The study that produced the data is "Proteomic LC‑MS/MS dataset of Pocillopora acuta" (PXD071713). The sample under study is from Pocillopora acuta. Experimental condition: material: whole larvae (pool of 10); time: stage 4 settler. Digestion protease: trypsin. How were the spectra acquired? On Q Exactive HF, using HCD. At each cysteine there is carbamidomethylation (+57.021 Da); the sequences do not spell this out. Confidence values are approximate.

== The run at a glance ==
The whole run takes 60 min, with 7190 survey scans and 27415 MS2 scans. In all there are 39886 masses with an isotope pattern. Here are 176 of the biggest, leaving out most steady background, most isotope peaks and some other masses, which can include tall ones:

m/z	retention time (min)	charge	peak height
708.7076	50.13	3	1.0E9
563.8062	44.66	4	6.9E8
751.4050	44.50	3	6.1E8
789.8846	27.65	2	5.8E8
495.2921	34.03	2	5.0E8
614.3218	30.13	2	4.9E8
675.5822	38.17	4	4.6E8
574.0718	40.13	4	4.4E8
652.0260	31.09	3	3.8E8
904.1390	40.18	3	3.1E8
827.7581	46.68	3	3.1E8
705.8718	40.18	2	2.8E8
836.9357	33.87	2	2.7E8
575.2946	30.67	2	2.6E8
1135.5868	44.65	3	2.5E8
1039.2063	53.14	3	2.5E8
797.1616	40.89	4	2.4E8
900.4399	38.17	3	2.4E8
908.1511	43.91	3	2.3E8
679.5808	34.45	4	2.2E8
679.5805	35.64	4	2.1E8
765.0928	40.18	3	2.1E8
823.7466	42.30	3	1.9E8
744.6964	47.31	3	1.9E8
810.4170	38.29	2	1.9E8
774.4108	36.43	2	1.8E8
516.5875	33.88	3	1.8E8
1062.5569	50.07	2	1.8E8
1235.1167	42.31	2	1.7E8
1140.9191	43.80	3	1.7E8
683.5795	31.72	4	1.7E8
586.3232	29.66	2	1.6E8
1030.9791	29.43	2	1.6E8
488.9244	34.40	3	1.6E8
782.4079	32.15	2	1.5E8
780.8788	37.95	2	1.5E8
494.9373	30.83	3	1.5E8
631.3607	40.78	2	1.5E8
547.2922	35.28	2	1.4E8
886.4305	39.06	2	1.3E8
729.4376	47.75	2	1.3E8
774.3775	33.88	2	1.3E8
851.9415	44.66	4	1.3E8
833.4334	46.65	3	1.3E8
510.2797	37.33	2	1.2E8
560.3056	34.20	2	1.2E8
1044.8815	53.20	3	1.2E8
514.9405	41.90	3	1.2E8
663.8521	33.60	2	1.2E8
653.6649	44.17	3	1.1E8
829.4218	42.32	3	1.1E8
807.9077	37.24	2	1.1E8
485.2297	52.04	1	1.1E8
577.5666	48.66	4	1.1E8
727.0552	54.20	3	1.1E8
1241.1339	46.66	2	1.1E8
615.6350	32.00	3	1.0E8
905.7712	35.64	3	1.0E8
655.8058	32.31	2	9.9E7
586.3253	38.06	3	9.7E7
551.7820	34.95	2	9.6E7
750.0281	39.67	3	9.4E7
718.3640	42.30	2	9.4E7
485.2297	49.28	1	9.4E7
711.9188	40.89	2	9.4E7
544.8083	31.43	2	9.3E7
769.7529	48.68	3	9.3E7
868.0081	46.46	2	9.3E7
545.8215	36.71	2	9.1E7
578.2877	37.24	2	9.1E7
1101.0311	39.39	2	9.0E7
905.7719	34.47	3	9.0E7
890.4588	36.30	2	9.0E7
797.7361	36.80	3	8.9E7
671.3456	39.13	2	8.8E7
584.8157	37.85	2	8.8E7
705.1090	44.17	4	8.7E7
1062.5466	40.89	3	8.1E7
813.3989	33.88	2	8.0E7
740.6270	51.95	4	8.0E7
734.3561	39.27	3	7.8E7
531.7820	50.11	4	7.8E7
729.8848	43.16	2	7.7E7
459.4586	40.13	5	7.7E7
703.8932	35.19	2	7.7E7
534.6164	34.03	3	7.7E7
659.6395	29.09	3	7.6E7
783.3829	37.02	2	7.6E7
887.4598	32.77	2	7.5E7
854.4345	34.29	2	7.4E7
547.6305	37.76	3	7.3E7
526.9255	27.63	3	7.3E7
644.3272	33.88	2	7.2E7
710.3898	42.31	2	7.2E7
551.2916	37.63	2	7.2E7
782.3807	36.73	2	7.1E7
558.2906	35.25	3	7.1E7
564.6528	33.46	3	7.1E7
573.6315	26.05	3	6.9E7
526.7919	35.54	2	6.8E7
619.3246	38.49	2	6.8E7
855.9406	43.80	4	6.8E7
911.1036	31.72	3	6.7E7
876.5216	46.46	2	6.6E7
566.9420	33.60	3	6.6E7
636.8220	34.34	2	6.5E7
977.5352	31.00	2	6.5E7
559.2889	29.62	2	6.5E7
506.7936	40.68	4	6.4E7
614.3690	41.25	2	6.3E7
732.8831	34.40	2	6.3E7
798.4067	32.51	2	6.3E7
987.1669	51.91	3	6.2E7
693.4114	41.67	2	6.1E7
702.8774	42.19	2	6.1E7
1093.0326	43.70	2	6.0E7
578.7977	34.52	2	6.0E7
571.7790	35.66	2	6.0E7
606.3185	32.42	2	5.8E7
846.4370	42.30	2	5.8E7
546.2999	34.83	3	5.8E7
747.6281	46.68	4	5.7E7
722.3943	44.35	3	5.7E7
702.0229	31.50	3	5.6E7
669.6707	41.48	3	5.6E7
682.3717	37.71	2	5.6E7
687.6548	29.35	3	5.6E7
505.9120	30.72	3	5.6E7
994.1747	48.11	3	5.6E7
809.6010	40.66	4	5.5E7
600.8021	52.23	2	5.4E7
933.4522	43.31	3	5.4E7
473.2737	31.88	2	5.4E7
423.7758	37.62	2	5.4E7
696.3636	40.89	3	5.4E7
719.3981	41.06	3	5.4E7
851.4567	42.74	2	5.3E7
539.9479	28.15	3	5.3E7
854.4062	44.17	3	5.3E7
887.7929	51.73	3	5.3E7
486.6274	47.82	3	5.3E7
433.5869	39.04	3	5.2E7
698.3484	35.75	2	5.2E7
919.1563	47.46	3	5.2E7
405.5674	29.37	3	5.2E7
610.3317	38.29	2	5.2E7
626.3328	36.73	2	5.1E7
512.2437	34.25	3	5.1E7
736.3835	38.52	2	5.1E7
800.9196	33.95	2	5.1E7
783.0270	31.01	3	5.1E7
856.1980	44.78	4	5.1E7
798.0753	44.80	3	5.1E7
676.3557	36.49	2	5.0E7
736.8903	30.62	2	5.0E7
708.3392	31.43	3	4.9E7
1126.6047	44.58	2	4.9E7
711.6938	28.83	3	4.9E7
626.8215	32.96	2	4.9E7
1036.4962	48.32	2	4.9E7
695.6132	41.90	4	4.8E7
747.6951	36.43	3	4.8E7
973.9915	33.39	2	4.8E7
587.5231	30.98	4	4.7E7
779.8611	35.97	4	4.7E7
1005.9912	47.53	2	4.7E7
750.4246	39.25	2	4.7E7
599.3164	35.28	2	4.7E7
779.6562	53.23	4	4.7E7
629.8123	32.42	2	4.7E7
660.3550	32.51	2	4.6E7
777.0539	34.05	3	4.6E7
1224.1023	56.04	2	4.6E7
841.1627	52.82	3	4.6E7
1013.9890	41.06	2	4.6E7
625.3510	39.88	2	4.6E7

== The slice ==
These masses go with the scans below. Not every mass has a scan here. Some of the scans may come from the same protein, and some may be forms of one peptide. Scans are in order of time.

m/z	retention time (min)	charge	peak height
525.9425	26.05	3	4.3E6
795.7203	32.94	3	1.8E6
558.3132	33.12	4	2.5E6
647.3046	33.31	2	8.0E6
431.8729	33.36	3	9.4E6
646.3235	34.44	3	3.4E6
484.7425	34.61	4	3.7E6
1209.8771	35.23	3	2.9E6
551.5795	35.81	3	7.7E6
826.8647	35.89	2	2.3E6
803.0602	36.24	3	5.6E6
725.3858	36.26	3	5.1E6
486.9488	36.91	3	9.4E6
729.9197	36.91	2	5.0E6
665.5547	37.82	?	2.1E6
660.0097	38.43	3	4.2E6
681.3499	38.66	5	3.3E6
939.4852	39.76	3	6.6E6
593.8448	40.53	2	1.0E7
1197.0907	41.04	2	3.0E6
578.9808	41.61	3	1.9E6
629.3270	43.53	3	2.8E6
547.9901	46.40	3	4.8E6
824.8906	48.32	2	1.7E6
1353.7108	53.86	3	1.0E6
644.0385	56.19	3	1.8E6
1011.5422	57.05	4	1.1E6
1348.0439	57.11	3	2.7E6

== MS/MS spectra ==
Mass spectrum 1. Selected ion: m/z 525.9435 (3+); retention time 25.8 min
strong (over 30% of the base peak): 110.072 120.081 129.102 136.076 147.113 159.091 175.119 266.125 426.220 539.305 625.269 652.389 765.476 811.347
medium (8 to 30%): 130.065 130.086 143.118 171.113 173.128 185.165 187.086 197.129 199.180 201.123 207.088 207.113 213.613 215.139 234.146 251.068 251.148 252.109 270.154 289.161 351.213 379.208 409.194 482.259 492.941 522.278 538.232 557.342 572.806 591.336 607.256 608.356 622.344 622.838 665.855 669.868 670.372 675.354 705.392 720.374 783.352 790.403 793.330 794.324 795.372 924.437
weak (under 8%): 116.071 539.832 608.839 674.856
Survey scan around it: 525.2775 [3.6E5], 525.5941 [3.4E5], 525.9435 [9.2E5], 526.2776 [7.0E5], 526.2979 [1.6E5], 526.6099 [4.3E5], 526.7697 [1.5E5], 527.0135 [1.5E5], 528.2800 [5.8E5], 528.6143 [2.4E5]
Fragment assignments: imm H = 110.072 | imm W = 159.091 | y1 = 175.119 | y3++ = 213.613 | int IH = 251.148 | b2 = 252.109 | y4++ = 270.154 | y2 = 289.161 | y3-NH3 = 409.194 | y3 = 426.220 | y4-NH3 = 522.278 | b6 = 538.232 | y4 = 539.305 | b7-H2O = 607.256 | b7 = 625.269 | y5 = 652.389 | y6 = 765.476 | a8 = 783.352 | b8-H2O = 793.330 | b8-NH3 = 794.324 | b8 = 811.347 | b9 = 924.437
Peptide: HNAAGSSWLIIHNR [very high]
Source protein: Cytochrome b5 (pdam_00014784, A0A3M6U6V7, Pocillopora damicornis)

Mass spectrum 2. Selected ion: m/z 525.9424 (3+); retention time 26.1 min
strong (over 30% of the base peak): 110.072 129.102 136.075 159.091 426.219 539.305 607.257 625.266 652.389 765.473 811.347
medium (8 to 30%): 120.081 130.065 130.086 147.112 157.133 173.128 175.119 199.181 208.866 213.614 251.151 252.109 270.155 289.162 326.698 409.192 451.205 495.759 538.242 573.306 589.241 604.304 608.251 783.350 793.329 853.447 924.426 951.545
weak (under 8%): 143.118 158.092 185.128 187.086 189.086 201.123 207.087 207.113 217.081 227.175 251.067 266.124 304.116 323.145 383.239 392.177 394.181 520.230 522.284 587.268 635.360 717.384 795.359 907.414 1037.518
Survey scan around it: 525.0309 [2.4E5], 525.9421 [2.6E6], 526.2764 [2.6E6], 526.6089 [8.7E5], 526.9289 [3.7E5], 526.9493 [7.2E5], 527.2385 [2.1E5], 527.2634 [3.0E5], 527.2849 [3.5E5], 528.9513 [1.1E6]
Same precursor as scan 1 and at about the same time. Recurring here: that scan's y1, y2, y3, y3++, y4, y4++, y5 and y6.
Fragment assignments: imm H = 110.072 | y1-NH3 = 158.092 | imm W = 159.091 | y1 = 175.119 | int LI-CO = 199.181 | y3++ = 213.614 | int LI = 227.175 | int IH = 251.151 | b2 = 252.109 | y4++ = 270.155 | y2 = 289.162 | b3 = 323.145 | y5++ = 326.698 | y6++ = 383.239 | b4 = 394.181 | y3-NH3 = 409.192 | y3 = 426.219 | b5 = 451.205 | b6-H2O = 520.230 | y4-NH3 = 522.284 | b6 = 538.242 | y4 = 539.305 | b7-H2O = 607.257 | b7 = 625.266 | y5-NH3 = 635.360 | y5 = 652.389 | y6 = 765.473 | a8 = 783.350 | b8-H2O = 793.329 | b8 = 811.347 | b9-NH3 = 907.414 | b9 = 924.426 | y7 = 951.545 | b10 = 1037.518
Peptide: HNAAGSSWLIIHNR [very high]
Source protein: Cytochrome b5 (pdam_00014784, A0A3M6U6V7, Pocillopora damicornis)

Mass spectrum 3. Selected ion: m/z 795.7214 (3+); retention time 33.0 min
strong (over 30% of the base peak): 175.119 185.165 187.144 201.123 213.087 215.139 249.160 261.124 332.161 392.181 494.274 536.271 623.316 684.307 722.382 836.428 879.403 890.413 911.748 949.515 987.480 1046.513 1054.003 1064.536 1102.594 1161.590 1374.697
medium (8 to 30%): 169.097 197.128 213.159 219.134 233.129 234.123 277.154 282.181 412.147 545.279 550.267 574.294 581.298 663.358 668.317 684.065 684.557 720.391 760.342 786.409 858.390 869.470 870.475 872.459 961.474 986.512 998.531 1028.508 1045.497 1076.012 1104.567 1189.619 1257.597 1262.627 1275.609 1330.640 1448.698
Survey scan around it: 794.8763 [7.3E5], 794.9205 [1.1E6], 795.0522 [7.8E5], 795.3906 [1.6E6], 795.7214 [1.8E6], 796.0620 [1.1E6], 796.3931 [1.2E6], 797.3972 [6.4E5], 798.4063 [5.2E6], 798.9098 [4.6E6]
Fragment assignments: y1 = 175.119 | a2 = 249.160 | b2 = 277.154 | b3 = 392.181 | y4 = 494.274 | y10++ = 581.298 | y5 = 623.316 | y6 = 722.382 | y7 = 836.428 | y8 = 949.515 | y19-H2O++ = 987.480 | b20-H2O++ = 1045.497 | y9-H2O = 1046.513 | y20++ = 1054.003 | y9 = 1064.536 | y10 = 1161.590 | y11 = 1262.627 | y13 = 1448.698
Peptide: YLDAASGKEGETPDINVEAFTR with an M+2 precursor [very high]
Source protein: CLIC N-terminal domain-containing protein (pdam_00020885, A0A3M6TNC3, Pocillopora damicornis)

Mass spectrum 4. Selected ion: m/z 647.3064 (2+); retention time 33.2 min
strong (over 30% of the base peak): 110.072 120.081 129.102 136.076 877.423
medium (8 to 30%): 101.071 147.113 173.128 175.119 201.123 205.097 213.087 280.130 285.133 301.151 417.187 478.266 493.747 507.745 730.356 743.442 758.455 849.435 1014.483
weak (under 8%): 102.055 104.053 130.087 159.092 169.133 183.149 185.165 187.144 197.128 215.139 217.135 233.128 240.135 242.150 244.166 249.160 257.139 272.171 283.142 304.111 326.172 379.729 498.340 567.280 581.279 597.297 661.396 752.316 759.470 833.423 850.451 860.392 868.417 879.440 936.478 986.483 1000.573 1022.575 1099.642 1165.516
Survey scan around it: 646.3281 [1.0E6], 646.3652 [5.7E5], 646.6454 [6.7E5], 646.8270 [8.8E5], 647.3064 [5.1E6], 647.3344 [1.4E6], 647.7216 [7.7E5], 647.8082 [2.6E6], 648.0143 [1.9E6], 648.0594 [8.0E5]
Fragment assignments: imm Q = 101.071 | imm M = 104.053 | imm H = 110.072 | imm F = 120.081 | int FG = 205.097 | int QL = 242.150 | int FH-CO = 257.139 | y3 = 280.130 | b3-H2O = 283.142 | int FH = 285.133 | b3 = 301.151 | y4 = 417.187 | b9++ = 507.745 | b10++ = 581.279 | b7 = 730.356 | y7 = 752.316 | b8-NH3 = 860.392 | b8 = 877.423 | a9 = 986.483 | b9 = 1014.483 | y11 = 1165.516
Peptide: KGDQLGMFHFGG [very high]
Source protein: L-tryptophan decarboxylase PsiD-like domain-containing protein (PMEA_00021086, A0AAU9XCW9, Pocillopora meandrina)

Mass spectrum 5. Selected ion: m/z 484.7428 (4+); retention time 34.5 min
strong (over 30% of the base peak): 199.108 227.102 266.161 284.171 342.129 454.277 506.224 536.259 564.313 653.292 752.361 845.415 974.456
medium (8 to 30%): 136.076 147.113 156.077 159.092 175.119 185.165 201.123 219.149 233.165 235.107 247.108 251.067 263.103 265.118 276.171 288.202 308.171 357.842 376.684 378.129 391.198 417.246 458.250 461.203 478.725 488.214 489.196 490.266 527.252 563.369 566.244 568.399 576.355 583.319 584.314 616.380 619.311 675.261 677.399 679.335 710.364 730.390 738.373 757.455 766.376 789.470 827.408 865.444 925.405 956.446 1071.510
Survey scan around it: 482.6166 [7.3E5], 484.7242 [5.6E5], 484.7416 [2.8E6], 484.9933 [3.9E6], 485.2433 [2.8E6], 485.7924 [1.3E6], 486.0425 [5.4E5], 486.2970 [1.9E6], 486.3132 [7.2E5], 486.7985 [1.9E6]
Fragment assignments: y1 = 147.113 | int PE-CO = 199.108 | a2 = 219.149 | int PE = 227.102 | int DF-CO = 235.107 | int DF = 263.103 | y2-H2O = 266.161 | int FK = 276.171 | y2 = 284.171 | int GIH = 308.171 | int PED = 342.129 | y9+++ = 357.842 | b6++ = 376.684 | int DFD = 378.129 | int FKD = 391.198 | y4 = 454.277 | y8-H2O++ = 478.725 | int PEDF = 489.196 | b4 = 490.266 | int KDFD = 506.224 | y9-H2O++ = 527.252 | y9++ = 536.259 | y5 = 583.319 | int PEDFEG = 675.261 | y6 = 730.390 | b6 = 752.361 | y7-H2O = 827.408 | y7 = 845.415 | b7 = 865.444 | y8-H2O = 956.446 | y8 = 974.456 | y9 = 1071.510
Peptide: VFKDFDIPEDFEGIHK [very high]
Source protein: CLIC N-terminal domain-containing protein (pdam_00020885, A0A3M6TNC3, Pocillopora damicornis)

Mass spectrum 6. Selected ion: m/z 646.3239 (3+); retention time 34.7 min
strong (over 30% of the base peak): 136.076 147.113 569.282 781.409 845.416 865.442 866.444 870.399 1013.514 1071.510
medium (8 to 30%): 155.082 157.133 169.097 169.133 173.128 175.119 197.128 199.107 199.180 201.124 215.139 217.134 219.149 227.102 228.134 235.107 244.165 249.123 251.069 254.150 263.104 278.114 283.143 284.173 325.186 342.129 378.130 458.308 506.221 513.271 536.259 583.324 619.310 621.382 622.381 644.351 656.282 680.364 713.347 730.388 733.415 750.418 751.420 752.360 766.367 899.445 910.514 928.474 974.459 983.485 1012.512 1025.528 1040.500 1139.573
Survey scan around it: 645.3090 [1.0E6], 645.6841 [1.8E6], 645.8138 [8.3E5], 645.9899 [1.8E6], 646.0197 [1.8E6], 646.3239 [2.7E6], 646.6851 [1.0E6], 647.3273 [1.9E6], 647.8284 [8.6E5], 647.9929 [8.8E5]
Fragment assignments: y1 = 147.113 | a2 = 219.149 | y2 = 284.173 | int PED = 342.129 | int DFD = 378.130 | int KDFD = 506.221 | y9++ = 536.259 | y5 = 583.324 | y6 = 730.388 | b6 = 752.360 | y7 = 845.416 | b7 = 865.442 | b7 M+1 = 866.444 | y8 = 974.459 | y9 = 1071.510
Peptide: VFKDFDIPEDFEGIHK with an M+1 precursor [very high]
Source protein: CLIC N-terminal domain-containing protein (pdam_00020885, A0A3M6TNC3, Pocillopora damicornis)

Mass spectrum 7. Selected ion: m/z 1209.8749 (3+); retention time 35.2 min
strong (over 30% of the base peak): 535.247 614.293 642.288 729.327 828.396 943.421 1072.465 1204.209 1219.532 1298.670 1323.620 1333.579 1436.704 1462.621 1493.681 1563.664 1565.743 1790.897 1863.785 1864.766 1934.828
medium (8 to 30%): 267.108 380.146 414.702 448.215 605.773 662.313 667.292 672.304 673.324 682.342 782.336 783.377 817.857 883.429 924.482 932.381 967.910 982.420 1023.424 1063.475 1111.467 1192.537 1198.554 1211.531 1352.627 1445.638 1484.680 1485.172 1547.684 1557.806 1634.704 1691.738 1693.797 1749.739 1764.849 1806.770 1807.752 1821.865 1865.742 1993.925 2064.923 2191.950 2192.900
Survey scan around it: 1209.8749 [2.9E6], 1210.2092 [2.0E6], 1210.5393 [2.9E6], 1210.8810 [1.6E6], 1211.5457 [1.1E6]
Fragment assignments: int EH = 267.108 | y8++ = 414.702 | y4 = 448.215 | y5 = 535.247 | b11++ = 605.773 | a5 = 614.293 | b5 = 642.288 | b12++ = 662.313 | y12++ = 667.292 | y6 = 672.304 | y7 = 729.327 | y14++ = 782.336 | b14++ = 783.377 | y15++ = 817.857 | y8 = 828.396 | y18++ = 932.381 | y9 = 943.421 | y19++ = 967.910 | b9 = 982.420 | y20-NH3++ = 1023.424 | y10 = 1072.465 | b10 = 1111.467 | b11-H2O = 1192.537 | prec-NH3+++ = 1204.209 | y11 = 1219.532 | b12 = 1323.620 | y12 = 1333.579 | b13 = 1436.704 | y13 = 1462.621 | y29++ = 1493.681 | y14 = 1563.664 | b14 = 1565.743 | y15 = 1634.704 | b32++ = 1691.738 | b15 = 1693.797 | y16 = 1749.739 | b16 = 1764.849 | y17 = 1806.770 | b17 = 1821.865 | y18 = 1863.785 | y19 = 1934.828 | b19 = 1993.925
Peptide: FLDEHPGGEEVLLEQAGGDATENFEDVGHSSDAR [very high]
Source protein: Cytochrome b5 (pdam_00014784, A0A3M6U6V7, Pocillopora damicornis)

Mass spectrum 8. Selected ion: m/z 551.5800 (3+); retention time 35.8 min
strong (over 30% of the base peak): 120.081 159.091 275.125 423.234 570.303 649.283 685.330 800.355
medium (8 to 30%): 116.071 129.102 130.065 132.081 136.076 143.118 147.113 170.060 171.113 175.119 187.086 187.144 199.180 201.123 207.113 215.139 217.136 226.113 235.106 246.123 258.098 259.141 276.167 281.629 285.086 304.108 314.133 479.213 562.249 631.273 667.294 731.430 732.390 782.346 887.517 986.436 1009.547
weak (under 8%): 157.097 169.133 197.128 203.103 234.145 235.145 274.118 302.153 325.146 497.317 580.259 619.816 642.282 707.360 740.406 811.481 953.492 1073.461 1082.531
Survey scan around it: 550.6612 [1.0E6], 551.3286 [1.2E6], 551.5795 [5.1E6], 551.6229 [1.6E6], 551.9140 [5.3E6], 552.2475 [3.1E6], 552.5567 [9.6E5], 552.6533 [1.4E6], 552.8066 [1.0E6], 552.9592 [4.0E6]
Fragment assignments: imm F = 120.081 | imm W = 159.091 | y1 = 175.119 | int SW-CO = 246.123 | y2-NH3 = 259.141 | int SW = 274.118 | b2 = 275.125 | y2 = 276.167 | b5-H2O++ = 281.629 | b3-H2O = 314.133 | b6-H2O++ = 325.146 | y3 = 423.234 | b4 = 479.213 | b5-H2O = 562.249 | y4 = 570.303 | b5 = 580.259 | b6-H2O = 649.283 | b6 = 667.294 | y5 = 685.330 | y6-H2O = 782.346 | y6 = 800.355 | y7 = 986.436 | y8 = 1073.461
Peptide: HHGFTSWDDFFTR [very high]
Source protein: L-tryptophan decarboxylase PsiD-like domain-containing protein (PMEA_00021086, A0AAU9XCW9, Pocillopora meandrina)

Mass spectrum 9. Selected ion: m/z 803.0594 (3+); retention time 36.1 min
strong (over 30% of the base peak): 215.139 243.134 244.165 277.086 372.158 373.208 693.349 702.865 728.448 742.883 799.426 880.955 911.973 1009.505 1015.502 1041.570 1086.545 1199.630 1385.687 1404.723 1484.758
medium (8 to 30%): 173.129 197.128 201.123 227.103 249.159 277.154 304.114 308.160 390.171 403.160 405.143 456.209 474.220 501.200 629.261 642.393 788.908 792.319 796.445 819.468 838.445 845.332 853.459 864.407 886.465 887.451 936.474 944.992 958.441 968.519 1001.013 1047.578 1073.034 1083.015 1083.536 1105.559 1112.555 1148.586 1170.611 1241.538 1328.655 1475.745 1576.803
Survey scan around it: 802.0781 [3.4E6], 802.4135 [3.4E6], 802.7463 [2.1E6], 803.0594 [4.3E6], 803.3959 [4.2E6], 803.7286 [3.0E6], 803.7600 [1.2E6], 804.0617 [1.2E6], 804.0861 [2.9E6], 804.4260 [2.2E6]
Fragment assignments: a2 = 215.139 | int PE = 227.103 | b2 = 243.134 | int YL-CO = 249.159 | int M[+15.9949]E = 277.086 | int YL = 277.154 | b3-H2O = 372.158 | y3 = 373.208 | b3 = 390.171 | int M[+15.9949]EQ = 405.143 | b4-H2O = 501.200 | b5-H2O = 629.261 | y5 = 642.393 | y12++ = 693.349 | y13++ = 742.883 | b6-H2O = 792.319 | y14++ = 799.426 | y15++ = 880.955 | y7 = 886.465 | y16-NH3++ = 936.474 | y16++ = 944.992 | y17++ = 1009.505 | y8 = 1015.502 | y18++ = 1083.015 | y9 = 1086.545 | y10 = 1199.630 | y11 = 1328.655 | y12 = 1385.687 | y13 = 1484.758
Peptide: ELM[+15.9949]EQYLVGELAEEDRIPEK [very high]
Source protein: Cytochrome b5 (pdam_00014784, A0A3M6U6V7, Pocillopora damicornis)
Probable second peptide in the scan: ISGDTIFVTAPHEPTDGIIGVNR, charge 3, m/z 803.75; its peaks: b2 = 201.123 | b5 = 474.220 | y10 = 1041.570 | y11 = 1170.611 | y13 = 1404.723 | y15 = 1576.803

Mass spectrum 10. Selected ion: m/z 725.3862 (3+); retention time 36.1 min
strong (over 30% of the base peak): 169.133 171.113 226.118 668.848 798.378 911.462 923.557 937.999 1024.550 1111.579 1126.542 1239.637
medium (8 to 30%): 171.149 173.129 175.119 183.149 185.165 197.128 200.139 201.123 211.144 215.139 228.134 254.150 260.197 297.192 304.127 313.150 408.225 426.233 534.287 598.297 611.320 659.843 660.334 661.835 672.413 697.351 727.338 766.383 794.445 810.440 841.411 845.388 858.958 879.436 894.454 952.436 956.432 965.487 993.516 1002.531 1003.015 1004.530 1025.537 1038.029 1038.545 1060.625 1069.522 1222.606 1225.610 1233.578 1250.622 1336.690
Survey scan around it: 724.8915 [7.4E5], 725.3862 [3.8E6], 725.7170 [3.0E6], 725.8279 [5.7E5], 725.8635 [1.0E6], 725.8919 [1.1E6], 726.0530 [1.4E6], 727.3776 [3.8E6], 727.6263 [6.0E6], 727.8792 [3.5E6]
Fragment assignments: b2 = 171.113 | y2 = 260.197 | y12++ = 672.413 | y14++ = 794.445 | y15++ = 858.958 | y8 = 923.557 | y17++ = 937.999 | y18-H2O++ = 993.516 | y18++ = 1002.531 | y19++ = 1038.029 | y9 = 1060.625 | b12-H2O = 1233.578
Peptide: VAEGTEEDLGLHPPVQELLK [high]
Source protein: L-tryptophan decarboxylase PsiD-like domain-containing protein (PMEA_00021086, A0AAU9XCW9, Pocillopora meandrina)

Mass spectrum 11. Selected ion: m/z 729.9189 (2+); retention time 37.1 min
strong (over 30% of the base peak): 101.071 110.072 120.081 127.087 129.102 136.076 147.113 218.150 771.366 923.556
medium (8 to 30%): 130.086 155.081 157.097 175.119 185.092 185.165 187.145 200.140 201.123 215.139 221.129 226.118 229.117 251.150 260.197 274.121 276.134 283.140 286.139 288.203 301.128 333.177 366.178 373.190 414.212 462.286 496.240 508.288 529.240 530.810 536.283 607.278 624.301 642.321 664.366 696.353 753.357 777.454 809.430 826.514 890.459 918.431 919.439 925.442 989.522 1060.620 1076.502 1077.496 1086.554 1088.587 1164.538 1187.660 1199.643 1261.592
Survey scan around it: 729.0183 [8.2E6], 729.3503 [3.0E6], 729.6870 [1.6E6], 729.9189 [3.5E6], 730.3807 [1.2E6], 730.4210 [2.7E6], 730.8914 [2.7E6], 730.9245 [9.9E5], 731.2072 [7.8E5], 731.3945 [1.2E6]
Compared with scan 10, this peptide measures about 715.31 Da lighter. The peaks in common include that scan's y2, y8 and y9.
Fragment assignments: imm Q = 101.071 | imm H = 110.072 | y1-H2O = 129.102 | y1-NH3 = 130.086 | y1 = 147.113 | a2 = 201.123 | b2 = 229.117 | y2 = 260.197 | b3 = 286.139 | y8++ = 462.286 | a5 = 508.288 | y9++ = 530.810 | b5 = 536.283 | int PPVQEL = 664.366 | y8 = 923.556 | y9 = 1060.620 | b10 = 1086.554 | b11 = 1199.643
Peptide: DLGLHPPVQELLK [very high]
Source protein: L-tryptophan decarboxylase PsiD-like domain-containing protein (PMEA_00021086, A0AAU9XCW9, Pocillopora meandrina)

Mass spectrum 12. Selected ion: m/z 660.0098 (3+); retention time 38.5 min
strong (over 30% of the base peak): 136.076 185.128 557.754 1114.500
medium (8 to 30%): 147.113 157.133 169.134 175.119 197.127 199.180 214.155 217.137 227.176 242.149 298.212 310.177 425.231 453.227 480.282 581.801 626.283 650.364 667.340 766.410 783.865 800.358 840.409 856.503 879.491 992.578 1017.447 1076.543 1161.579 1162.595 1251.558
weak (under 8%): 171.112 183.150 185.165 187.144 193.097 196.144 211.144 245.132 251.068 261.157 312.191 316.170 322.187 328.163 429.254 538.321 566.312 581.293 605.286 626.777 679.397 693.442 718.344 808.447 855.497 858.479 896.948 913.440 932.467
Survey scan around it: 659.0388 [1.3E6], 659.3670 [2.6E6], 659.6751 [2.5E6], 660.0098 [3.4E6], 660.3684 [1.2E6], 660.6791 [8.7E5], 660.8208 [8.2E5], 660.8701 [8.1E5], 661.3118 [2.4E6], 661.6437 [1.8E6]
Fragment assignments: a2 = 157.133 | y1 = 175.119 | b2 = 185.128 | int LL-CO = 199.180 | int LM-CO = 217.137 | int LL = 227.176 | int LM = 245.132 | b3 = 298.212 | int LMA = 316.170 | int ALH = 322.187 | int ALLM = 429.254 | int MALH = 453.227 | y10++ = 557.754 | y5 = 605.286 | y11++ = 626.283 | y13++ = 718.344 | y14++ = 783.865 | y15++ = 840.409 | y16++ = 896.948 | y17++ = 932.467 | y9 = 1017.447 | y10 = 1114.500 | y11 = 1251.558
Peptide: LALLMALHPPAEDEETAR with an M+1 precursor [very high]
Source protein: L-tryptophan decarboxylase PsiD-like domain-containing protein (PMEA_00021086, A0AAU9XCW9, Pocillopora meandrina)

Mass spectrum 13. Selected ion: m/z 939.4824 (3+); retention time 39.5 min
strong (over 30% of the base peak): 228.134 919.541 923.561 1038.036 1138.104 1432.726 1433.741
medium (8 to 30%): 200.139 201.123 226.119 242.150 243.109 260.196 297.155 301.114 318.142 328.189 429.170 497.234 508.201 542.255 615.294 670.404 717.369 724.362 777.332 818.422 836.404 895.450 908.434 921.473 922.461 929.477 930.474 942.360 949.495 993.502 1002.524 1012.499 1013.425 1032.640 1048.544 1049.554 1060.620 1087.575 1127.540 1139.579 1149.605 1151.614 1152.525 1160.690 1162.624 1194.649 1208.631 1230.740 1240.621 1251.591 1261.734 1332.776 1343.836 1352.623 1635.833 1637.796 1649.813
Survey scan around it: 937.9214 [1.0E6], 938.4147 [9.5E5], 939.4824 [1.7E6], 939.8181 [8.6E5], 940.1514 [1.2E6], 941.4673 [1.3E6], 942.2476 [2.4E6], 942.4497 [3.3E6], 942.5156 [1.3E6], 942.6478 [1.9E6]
Compared with scan 10, this peptide measures about 642.29 Da heavier. The peaks in common include scan 10's y2, y8, y9, y18++ and y19++.
Fragment assignments: y2 = 260.196 | b3 = 301.114 | b4 = 429.170 | b5 = 542.255 | b7-H2O = 724.362 | y8 = 923.561 | y17-NH3++ = 929.477 | y18-H2O++ = 993.502 | y18++ = 1002.524 | y19++ = 1038.036 | y9 = 1060.620 | y20++ = 1087.575 | y21++ = 1138.104 | y22++ = 1194.649 | y11 = 1230.740
Peptide: GENQLTVAEGTEEDLGLHPPVQELLK [high]
Source protein: L-tryptophan decarboxylase PsiD-like domain-containing protein (PMEA_00021086, A0AAU9XCW9, Pocillopora meandrina)

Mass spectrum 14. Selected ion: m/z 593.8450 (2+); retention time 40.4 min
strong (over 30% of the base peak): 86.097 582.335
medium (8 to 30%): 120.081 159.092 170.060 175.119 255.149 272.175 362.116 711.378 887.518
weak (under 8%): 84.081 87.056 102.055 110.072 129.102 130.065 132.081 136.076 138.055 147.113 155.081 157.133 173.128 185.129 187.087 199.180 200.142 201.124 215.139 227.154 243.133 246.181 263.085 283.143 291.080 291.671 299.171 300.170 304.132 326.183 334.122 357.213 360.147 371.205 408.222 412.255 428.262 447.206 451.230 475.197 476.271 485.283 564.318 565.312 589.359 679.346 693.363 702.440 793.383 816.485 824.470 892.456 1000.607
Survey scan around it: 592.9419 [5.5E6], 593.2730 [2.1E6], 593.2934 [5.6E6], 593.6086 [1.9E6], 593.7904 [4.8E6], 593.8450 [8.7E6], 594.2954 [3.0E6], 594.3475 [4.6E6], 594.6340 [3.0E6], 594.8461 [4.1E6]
Fragment assignments: imm K-NH3 = 84.081 | imm L/I = 86.097 | imm N = 87.056 | imm E = 102.055 | y1-H2O = 129.102 | y1 = 147.113 | imm W = 159.092 | y2 = 246.181 | a2 = 272.175 | int LAN = 299.171 | b2 = 300.170 | y3-H2O = 357.213 | b3 = 371.205 | int LANL = 412.255 | y4 = 476.271 | y5 = 589.359 | y6 = 702.440 | y7 = 816.485 | y8 = 887.518 | y9 = 1000.607
Peptide: WLANLITEVK [very high]
Source protein: L-tryptophan decarboxylase PsiD-like domain-containing protein (PMEA_00021086, A0AAU9XCW9, Pocillopora meandrina)

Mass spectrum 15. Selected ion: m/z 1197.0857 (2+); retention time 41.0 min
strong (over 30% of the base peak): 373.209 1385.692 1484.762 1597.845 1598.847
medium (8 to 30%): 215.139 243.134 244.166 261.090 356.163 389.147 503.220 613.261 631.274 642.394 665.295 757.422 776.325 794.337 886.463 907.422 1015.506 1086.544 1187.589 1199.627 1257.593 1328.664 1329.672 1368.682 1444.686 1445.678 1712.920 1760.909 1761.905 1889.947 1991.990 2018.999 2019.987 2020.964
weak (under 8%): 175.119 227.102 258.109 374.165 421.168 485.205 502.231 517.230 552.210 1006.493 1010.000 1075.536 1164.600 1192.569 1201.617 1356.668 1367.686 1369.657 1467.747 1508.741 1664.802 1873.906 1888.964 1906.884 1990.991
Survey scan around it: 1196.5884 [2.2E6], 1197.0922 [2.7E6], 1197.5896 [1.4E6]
Fragment assignments: a2 = 215.139 | int PE = 227.102 | b2 = 243.134 | int EQ = 258.109 | int ME = 261.090 | b3-H2O = 356.163 | y3 = 373.209 | int MEQ = 389.147 | b4-H2O = 485.205 | int LMEQ = 502.231 | b4 = 503.220 | int MEQY = 552.210 | b5-H2O = 613.261 | b5 = 631.274 | y5 = 642.394 | y6 = 757.422 | b6-H2O = 776.325 | b6 = 794.337 | y7 = 886.463 | b7 = 907.422 | b8 = 1006.493 | b17++ = 1010.000 | y8 = 1015.506 | y9 = 1086.544 | prec-NH3++ = 1187.589 | y10 = 1199.627 | y11 = 1328.664 | y11 M+1 = 1329.672 | y12-H2O = 1367.686 | y12-H2O M+1 = 1368.682 | y12 = 1385.692 | y13-NH3 = 1467.747 | y13 = 1484.762 | y14 = 1597.845 | y14 M+1 = 1598.847 | y15 = 1760.909 | y15 M+1 = 1761.905 | y16 = 1888.964
Peptide: ELMEQYLVGELAEEDRIPEK with an M+2 precursor [very high]
Source protein: Cytochrome b5 (pdam_00014784, A0A3M6U6V7, Pocillopora damicornis)

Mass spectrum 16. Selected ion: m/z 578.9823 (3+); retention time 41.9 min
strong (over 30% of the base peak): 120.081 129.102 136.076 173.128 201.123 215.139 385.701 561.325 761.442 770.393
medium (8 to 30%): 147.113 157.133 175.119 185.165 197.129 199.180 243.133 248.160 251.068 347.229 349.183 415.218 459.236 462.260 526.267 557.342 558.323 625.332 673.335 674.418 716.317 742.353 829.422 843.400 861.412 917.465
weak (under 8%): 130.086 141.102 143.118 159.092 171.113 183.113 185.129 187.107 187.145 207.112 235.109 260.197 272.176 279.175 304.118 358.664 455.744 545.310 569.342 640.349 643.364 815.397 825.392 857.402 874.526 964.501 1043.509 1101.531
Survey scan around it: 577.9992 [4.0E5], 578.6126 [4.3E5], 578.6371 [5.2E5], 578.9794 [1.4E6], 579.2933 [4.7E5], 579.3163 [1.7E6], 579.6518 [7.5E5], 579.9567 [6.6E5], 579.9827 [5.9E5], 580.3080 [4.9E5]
Fragment assignments: imm F = 120.081 | y1-H2O = 129.102 | y1-NH3 = 130.086 | imm Y = 136.076 | y1 = 147.113 | y2 = 248.160 | y3 = 347.229 | int SIVD = 415.218 | y4 = 462.260 | b4 = 526.267 | y5 = 561.325 | b5 = 673.335 | b6-H2O = 742.353 | y7 = 761.442 | b7-H2O = 843.400 | b7 = 861.412 | y8 = 874.526
Peptide: KYSFFSTLSIVDVTK [very high]
Source protein: Ig-like domain-containing protein (pdam_00001083, A0A3M6V229, Pocillopora damicornis)
Probable second peptide in the scan: SLVFSVSGQGFYLSSR, charge 3, m/z 578.63; its peaks: y1 = 175.119 | b2 = 201.123 | y3 = 349.183 | y5 = 625.332 | y7 = 829.422 | y10 = 1101.531

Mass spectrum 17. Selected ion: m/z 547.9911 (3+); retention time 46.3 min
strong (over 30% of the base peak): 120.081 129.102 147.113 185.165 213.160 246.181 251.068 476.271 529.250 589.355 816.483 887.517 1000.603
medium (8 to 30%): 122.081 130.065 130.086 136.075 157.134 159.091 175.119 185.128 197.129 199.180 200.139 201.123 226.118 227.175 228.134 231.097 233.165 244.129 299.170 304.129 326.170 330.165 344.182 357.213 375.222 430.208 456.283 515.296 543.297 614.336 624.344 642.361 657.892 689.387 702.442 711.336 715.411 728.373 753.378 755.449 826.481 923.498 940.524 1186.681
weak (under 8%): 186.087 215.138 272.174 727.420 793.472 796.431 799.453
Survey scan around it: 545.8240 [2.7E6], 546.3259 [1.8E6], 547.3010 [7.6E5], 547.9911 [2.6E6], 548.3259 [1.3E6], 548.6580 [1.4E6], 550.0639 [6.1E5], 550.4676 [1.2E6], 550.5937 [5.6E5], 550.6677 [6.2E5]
Compared with scan 14, the neutral mass is about 455.28 Da heavier. Recurring here: scan 14's y1, y2, y4, y5, y6, y7, y8 and y9. Moved by the same mass: scan 14's b2 to 755.449 (b6 here), b3 to 826.481 (b7 here).
Fragment assignments: y1-H2O = 129.102 | y1-NH3 = 130.086 | y1 = 147.113 | int LA-CO = 157.134 | imm W = 159.091 | int LA = 185.128 | a2 = 185.165 | int AN = 186.087 | int IT-H2O = 197.129 | int LI-CO = 199.180 | int NL-CO = 200.139 | b2 = 213.160 | int IT = 215.138 | int LI = 227.175 | int NL = 228.134 | int TE = 231.097 | int DK = 244.129 | y2 = 246.181 | int LAN = 299.170 | int ITE-H2O = 326.170 | int TEV = 330.165 | int ITE = 344.182 | y3-H2O = 357.213 | y3 = 375.222 | int DKW = 430.208 | b4 = 456.283 | y4 = 476.271 | y5 = 589.355 | b5-H2O = 624.344 | b5 = 642.361 | y11++ = 657.892 | y6 = 702.442 | y12++ = 715.411 | b6 = 755.449 | y7-NH3 = 799.453 | y7 = 816.483 | b7 = 826.481 | y8 = 887.517 | b8-NH3 = 923.498 | b8 = 940.524 | y9 = 1000.603 | y10 = 1186.681
Peptide: VLDKWLANLITEVK [moderate]; VIDKWLANLITEVK [very low]
Source protein: L-tryptophan decarboxylase PsiD-like domain-containing protein (PMEA_00021086, A0AAU9XCW9, Pocillopora meandrina)

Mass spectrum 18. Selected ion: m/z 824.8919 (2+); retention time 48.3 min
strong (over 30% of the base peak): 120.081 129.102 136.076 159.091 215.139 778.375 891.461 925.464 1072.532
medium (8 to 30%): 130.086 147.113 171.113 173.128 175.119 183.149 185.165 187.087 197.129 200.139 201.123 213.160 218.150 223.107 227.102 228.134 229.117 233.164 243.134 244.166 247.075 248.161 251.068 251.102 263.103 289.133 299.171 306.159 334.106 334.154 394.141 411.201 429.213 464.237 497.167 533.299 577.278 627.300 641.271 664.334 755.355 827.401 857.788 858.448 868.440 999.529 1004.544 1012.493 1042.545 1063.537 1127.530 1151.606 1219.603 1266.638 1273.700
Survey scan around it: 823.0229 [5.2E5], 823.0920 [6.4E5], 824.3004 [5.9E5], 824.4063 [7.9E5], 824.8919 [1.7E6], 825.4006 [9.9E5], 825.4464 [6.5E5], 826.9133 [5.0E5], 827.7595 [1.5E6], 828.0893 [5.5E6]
Fragment assignments: imm F = 120.081 | y1-H2O = 129.102 | y1-NH3 = 130.086 | imm Y = 136.076 | y1 = 147.113 | y2-H2O = 200.139 | y2-NH3 = 201.123 | y2 = 218.150 | a2 = 223.107 | b2 = 251.102 | int SMD = 334.106 | int MDF = 394.141 | b4 = 497.167 | y5 = 533.299 | y6 = 664.334 | y7 = 778.375 | y8 = 891.461 | y9 = 1004.544 | y10 = 1151.606 | y11 = 1266.638
Peptide: YSMDFILNMSDLAK with an M+1 precursor [very high]
Source protein: L-tryptophan decarboxylase PsiD-like domain-containing protein (PMEA_00021086, A0AAU9XCW9, Pocillopora meandrina)

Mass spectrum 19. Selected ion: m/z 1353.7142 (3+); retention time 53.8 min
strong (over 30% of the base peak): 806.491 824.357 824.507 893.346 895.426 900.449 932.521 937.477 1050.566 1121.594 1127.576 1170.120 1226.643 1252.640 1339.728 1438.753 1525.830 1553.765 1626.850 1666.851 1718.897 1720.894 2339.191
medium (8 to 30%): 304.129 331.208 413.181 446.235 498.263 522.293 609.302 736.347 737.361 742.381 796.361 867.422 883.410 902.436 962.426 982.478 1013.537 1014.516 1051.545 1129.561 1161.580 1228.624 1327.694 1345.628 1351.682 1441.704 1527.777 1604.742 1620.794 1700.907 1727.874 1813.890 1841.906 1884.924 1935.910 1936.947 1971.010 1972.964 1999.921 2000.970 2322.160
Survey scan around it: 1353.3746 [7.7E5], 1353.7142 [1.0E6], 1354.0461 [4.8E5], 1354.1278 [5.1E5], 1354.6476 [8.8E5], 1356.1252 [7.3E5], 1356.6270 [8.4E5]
Fragment assignments: y9-H2O++ = 498.263 | y4 = 522.293 | y6 = 742.381 | y8-NH3 = 883.410 | y8 = 900.449 | y9 = 1013.537 | y21++ = 1121.594 | y10 = 1127.576 | y22++ = 1170.120 | y11 = 1226.643 | y12 = 1339.728 | b14-H2O = 1438.753 | y14 = 1525.830 | y31++ = 1666.851 | b16-H2O = 1700.907 | b16 = 1718.897 | y18 = 1971.010 | y22-NH3 = 2322.160 | y22 = 2339.191
Peptide: ESGKPILVPLTSSM[+15.9949]YVPGTLENTTSVLVNIGTGYFVEK with an M+2 precursor [high]
Source protein: Prefoldin subunit 5 (pdam_00004873, A0A3M6TLX9, Pocillopora damicornis)

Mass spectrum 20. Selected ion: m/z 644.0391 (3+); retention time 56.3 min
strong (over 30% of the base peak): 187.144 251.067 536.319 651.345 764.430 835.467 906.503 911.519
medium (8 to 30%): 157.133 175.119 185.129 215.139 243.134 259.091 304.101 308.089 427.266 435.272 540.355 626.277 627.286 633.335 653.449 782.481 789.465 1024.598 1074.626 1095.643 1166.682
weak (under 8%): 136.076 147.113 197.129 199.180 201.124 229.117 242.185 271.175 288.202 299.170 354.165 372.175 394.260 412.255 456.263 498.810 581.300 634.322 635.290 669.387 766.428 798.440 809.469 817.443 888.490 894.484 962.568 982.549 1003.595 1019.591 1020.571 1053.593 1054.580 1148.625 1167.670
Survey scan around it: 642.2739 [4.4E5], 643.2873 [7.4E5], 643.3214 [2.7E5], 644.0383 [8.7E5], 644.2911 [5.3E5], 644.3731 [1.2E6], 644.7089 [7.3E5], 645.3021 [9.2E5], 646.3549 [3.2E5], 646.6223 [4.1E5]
Fragment assignments: int LA-CO = 157.133 | y1 = 175.119 | int LA = 185.129 | int LD-CO = 201.124 | int IE-CO = 215.139 | int LD = 229.117 | b2 = 242.185 | int IE = 243.134 | int EE = 259.091 | y2-NH3 = 271.175 | y2 = 288.202 | int ANL = 299.170 | int IEE-H2O = 354.165 | int IEE = 372.175 | int ANLI = 412.255 | b4 = 427.266 | y3 = 435.272 | b8++ = 456.263 | y4 = 536.319 | b5 = 540.355 | y5-H2O = 633.335 | y5-NH3 = 634.322 | y5 = 651.345 | y6 = 764.430 | b7 = 782.481 | y7 = 835.467 | y8-H2O = 888.490 | b8-NH3 = 894.484 | y8 = 906.503 | b8 = 911.519 | y9 = 1019.591 | b9 = 1024.598 | b10 = 1095.643 | y10 = 1148.625 | b11 = 1166.682
Peptide: LKANLIEELAALDTFLR [very high]
Source protein: CLIC N-terminal domain-containing protein (pdam_00020885, A0A3M6TNC3, Pocillopora damicornis)

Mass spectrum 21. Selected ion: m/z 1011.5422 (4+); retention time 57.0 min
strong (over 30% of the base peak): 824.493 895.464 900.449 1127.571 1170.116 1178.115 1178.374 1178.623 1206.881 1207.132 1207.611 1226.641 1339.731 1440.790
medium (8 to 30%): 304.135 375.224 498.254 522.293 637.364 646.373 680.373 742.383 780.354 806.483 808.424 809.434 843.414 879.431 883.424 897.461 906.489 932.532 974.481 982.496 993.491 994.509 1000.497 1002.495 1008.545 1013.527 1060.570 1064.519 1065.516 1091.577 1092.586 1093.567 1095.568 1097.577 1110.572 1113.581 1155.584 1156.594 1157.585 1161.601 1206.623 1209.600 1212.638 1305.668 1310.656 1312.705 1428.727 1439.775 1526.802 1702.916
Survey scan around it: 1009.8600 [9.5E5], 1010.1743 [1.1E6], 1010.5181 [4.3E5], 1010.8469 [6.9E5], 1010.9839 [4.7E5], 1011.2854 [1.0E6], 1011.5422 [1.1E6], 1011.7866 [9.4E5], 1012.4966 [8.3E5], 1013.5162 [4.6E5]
Fragment assignments: y3 = 375.224 | y9-H2O++ = 498.254 | y4 = 522.293 | b13-H2O++ = 646.373 | y6 = 742.383 | b8-H2O = 806.483 | b8 = 824.493 | y7 = 843.414 | y8-NH3 = 883.424 | y8 = 900.449 | y9 = 1013.527 | b21-H2O++ = 1091.577 | y10 = 1127.571 | b22++ = 1157.585 | y22-NH3++ = 1161.601 | y22++ = 1170.116 | y11-NH3 = 1209.600 | y11 = 1226.641 | y12 = 1339.731 | b14 = 1440.790 | b16 = 1702.916
Peptide: ESGKPILVPLTSSMYVPGTLENTTSVLVNIGTGYFVEK with an M+2 precursor [high]
Source protein: Prefoldin subunit 5 (pdam_00004873, A0A3M6TLX9, Pocillopora damicornis)

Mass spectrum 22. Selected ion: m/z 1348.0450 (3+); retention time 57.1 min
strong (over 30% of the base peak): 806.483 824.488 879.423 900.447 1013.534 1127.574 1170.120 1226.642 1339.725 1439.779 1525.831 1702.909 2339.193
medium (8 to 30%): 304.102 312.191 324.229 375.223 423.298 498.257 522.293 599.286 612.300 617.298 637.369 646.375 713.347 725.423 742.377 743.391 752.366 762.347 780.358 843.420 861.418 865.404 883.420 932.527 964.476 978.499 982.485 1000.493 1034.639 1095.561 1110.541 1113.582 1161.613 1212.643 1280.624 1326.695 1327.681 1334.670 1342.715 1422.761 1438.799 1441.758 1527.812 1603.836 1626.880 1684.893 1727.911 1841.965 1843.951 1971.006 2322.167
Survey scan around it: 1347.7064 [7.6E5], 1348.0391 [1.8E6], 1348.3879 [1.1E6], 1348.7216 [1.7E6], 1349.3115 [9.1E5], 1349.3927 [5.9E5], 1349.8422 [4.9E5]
Fragment assignments: int PLT = 312.191 | int PIL = 324.229 | y3 = 375.223 | int PILV = 423.298 | y9-H2O++ = 498.257 | y4 = 522.293 | int PGTLEN = 612.300 | int PLTSSM = 617.298 | b13-H2O++ = 646.375 | b7 = 725.423 | y6 = 742.377 | b8-H2O = 806.483 | b8 = 824.488 | y7 = 843.420 | y8-NH3 = 883.420 | y8 = 900.447 | y9 = 1013.534 | b10 = 1034.639 | y10-NH3 = 1110.541 | y10 = 1127.574 | y22-NH3++ = 1161.613 | y22++ = 1170.120 | y11 = 1226.642 | y12 = 1339.725 | b26-H2O++ = 1342.715 | b14-H2O = 1422.761 | y13 = 1438.799 | y14 = 1525.831 | b15 = 1603.836 | y15 = 1626.880 | b16-H2O = 1684.893 | b16 = 1702.909 | y16 = 1727.911 | y17 = 1841.965 | y18 = 1971.006 | y22-NH3 = 2322.167 | y22 = 2339.193
Peptide: ESGKPILVPLTSSMYVPGTLENTTSVLVNIGTGYFVEK with an M+1 precursor [very high]
Source protein: Prefoldin subunit 5 (pdam_00004873, A0A3M6TLX9, Pocillopora damicornis)

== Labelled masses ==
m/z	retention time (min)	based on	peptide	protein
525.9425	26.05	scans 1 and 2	HNAAGSSWLIIHNR	Cytochrome b5 (A0A3M6U6V7)
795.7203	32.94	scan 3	YLDAASGKEGETPDINVEAFTR with an M+2 precursor	CLIC N-terminal domain-containing protein (A0A3M6TNC3)
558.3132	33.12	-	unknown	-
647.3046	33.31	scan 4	KGDQLGMFHFGG	L-tryptophan decarboxylase PsiD-like domain-containing protein (A0AAU9XCW9)
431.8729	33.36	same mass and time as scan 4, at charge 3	KGDQLGMFHFGG	L-tryptophan decarboxylase PsiD-like domain-containing protein (A0AAU9XCW9)
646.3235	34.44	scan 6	VFKDFDIPEDFEGIHK with an M+1 precursor	CLIC N-terminal domain-containing protein (A0A3M6TNC3)
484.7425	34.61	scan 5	VFKDFDIPEDFEGIHK	CLIC N-terminal domain-containing protein (A0A3M6TNC3)
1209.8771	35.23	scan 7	FLDEHPGGEEVLLEQAGGDATENFEDVGHSSDAR	Cytochrome b5 (A0A3M6U6V7)
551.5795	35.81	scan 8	HHGFTSWDDFFTR	L-tryptophan decarboxylase PsiD-like domain-containing protein (A0AAU9XCW9)
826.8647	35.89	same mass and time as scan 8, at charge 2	HHGFTSWDDFFTR	L-tryptophan decarboxylase PsiD-like domain-containing protein (A0AAU9XCW9)
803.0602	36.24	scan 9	ELM[+15.9949]EQYLVGELAEEDRIPEK	Cytochrome b5 (A0A3M6U6V7)
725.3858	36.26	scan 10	VAEGTEEDLGLHPPVQELLK	L-tryptophan decarboxylase PsiD-like domain-containing protein (A0AAU9XCW9)
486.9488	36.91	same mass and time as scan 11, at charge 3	DLGLHPPVQELLK	L-tryptophan decarboxylase PsiD-like domain-containing protein (A0AAU9XCW9)
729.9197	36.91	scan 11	DLGLHPPVQELLK	L-tryptophan decarboxylase PsiD-like domain-containing protein (A0AAU9XCW9)
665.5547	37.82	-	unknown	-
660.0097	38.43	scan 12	LALLMALHPPAEDEETAR with an M+1 precursor	L-tryptophan decarboxylase PsiD-like domain-containing protein (A0AAU9XCW9)
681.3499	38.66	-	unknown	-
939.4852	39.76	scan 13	GENQLTVAEGTEEDLGLHPPVQELLK	L-tryptophan decarboxylase PsiD-like domain-containing protein (A0AAU9XCW9)
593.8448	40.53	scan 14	WLANLITEVK	L-tryptophan decarboxylase PsiD-like domain-containing protein (A0AAU9XCW9)
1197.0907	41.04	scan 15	ELMEQYLVGELAEEDRIPEK with an M+2 precursor	Cytochrome b5 (A0A3M6U6V7)
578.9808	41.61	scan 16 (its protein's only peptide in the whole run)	KYSFFSTLSIVDVTK	Ig-like domain-containing protein (A0A3M6V229) (rests on one peptide)
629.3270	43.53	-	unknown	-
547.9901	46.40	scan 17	VLDKWLANLITEVK (I or L uncertain)	L-tryptophan decarboxylase PsiD-like domain-containing protein (A0AAU9XCW9)
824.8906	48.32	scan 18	YSMDFILNMSDLAK with an M+1 precursor	L-tryptophan decarboxylase PsiD-like domain-containing protein (A0AAU9XCW9)
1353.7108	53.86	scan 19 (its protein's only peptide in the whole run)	ESGKPILVPLTSSM[+15.9949]YVPGTLENTTSVLVNIGTGYFVEK with an M+2 precursor	Prefoldin subunit 5 (A0A3M6TLX9) (rests on one peptide)
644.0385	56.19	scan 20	LKANLIEELAALDTFLR	CLIC N-terminal domain-containing protein (A0A3M6TNC3)
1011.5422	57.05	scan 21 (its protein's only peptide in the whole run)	ESGKPILVPLTSSMYVPGTLENTTSVLVNIGTGYFVEK with an M+2 precursor	Prefoldin subunit 5 (A0A3M6TLX9) (rests on one peptide)
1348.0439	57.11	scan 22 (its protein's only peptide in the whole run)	ESGKPILVPLTSSMYVPGTLENTTSVLVNIGTGYFVEK with an M+1 precursor	Prefoldin subunit 5 (A0A3M6TLX9) (rests on one peptide)

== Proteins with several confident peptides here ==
- Scans 1, 2, 7, 9 and 15: 3 peptides of Cytochrome b5 (pdam_00014784, A0A3M6U6V7, Pocillopora damicornis). These scans cover residues 19-32 and 39-92 of its 133 residues.
- Scans 3, 5, 6 and 20: 3 peptides of CLIC N-terminal domain-containing protein (pdam_00020885, A0A3M6TNC3, Pocillopora damicornis). These scans cover residues 125-141 and 174-211 of its 239 residues.
- Scans 4, 8, 10, 11, 12, 13, 14, 17 and 18: 9 peptides of L-tryptophan decarboxylase PsiD-like domain-containing protein (PMEA_00021086, A0AAU9XCW9, Pocillopora meandrina). These scans cover residues 54-67, 74-117, 255-267, 313-326 and 431-442 of its 484 residues.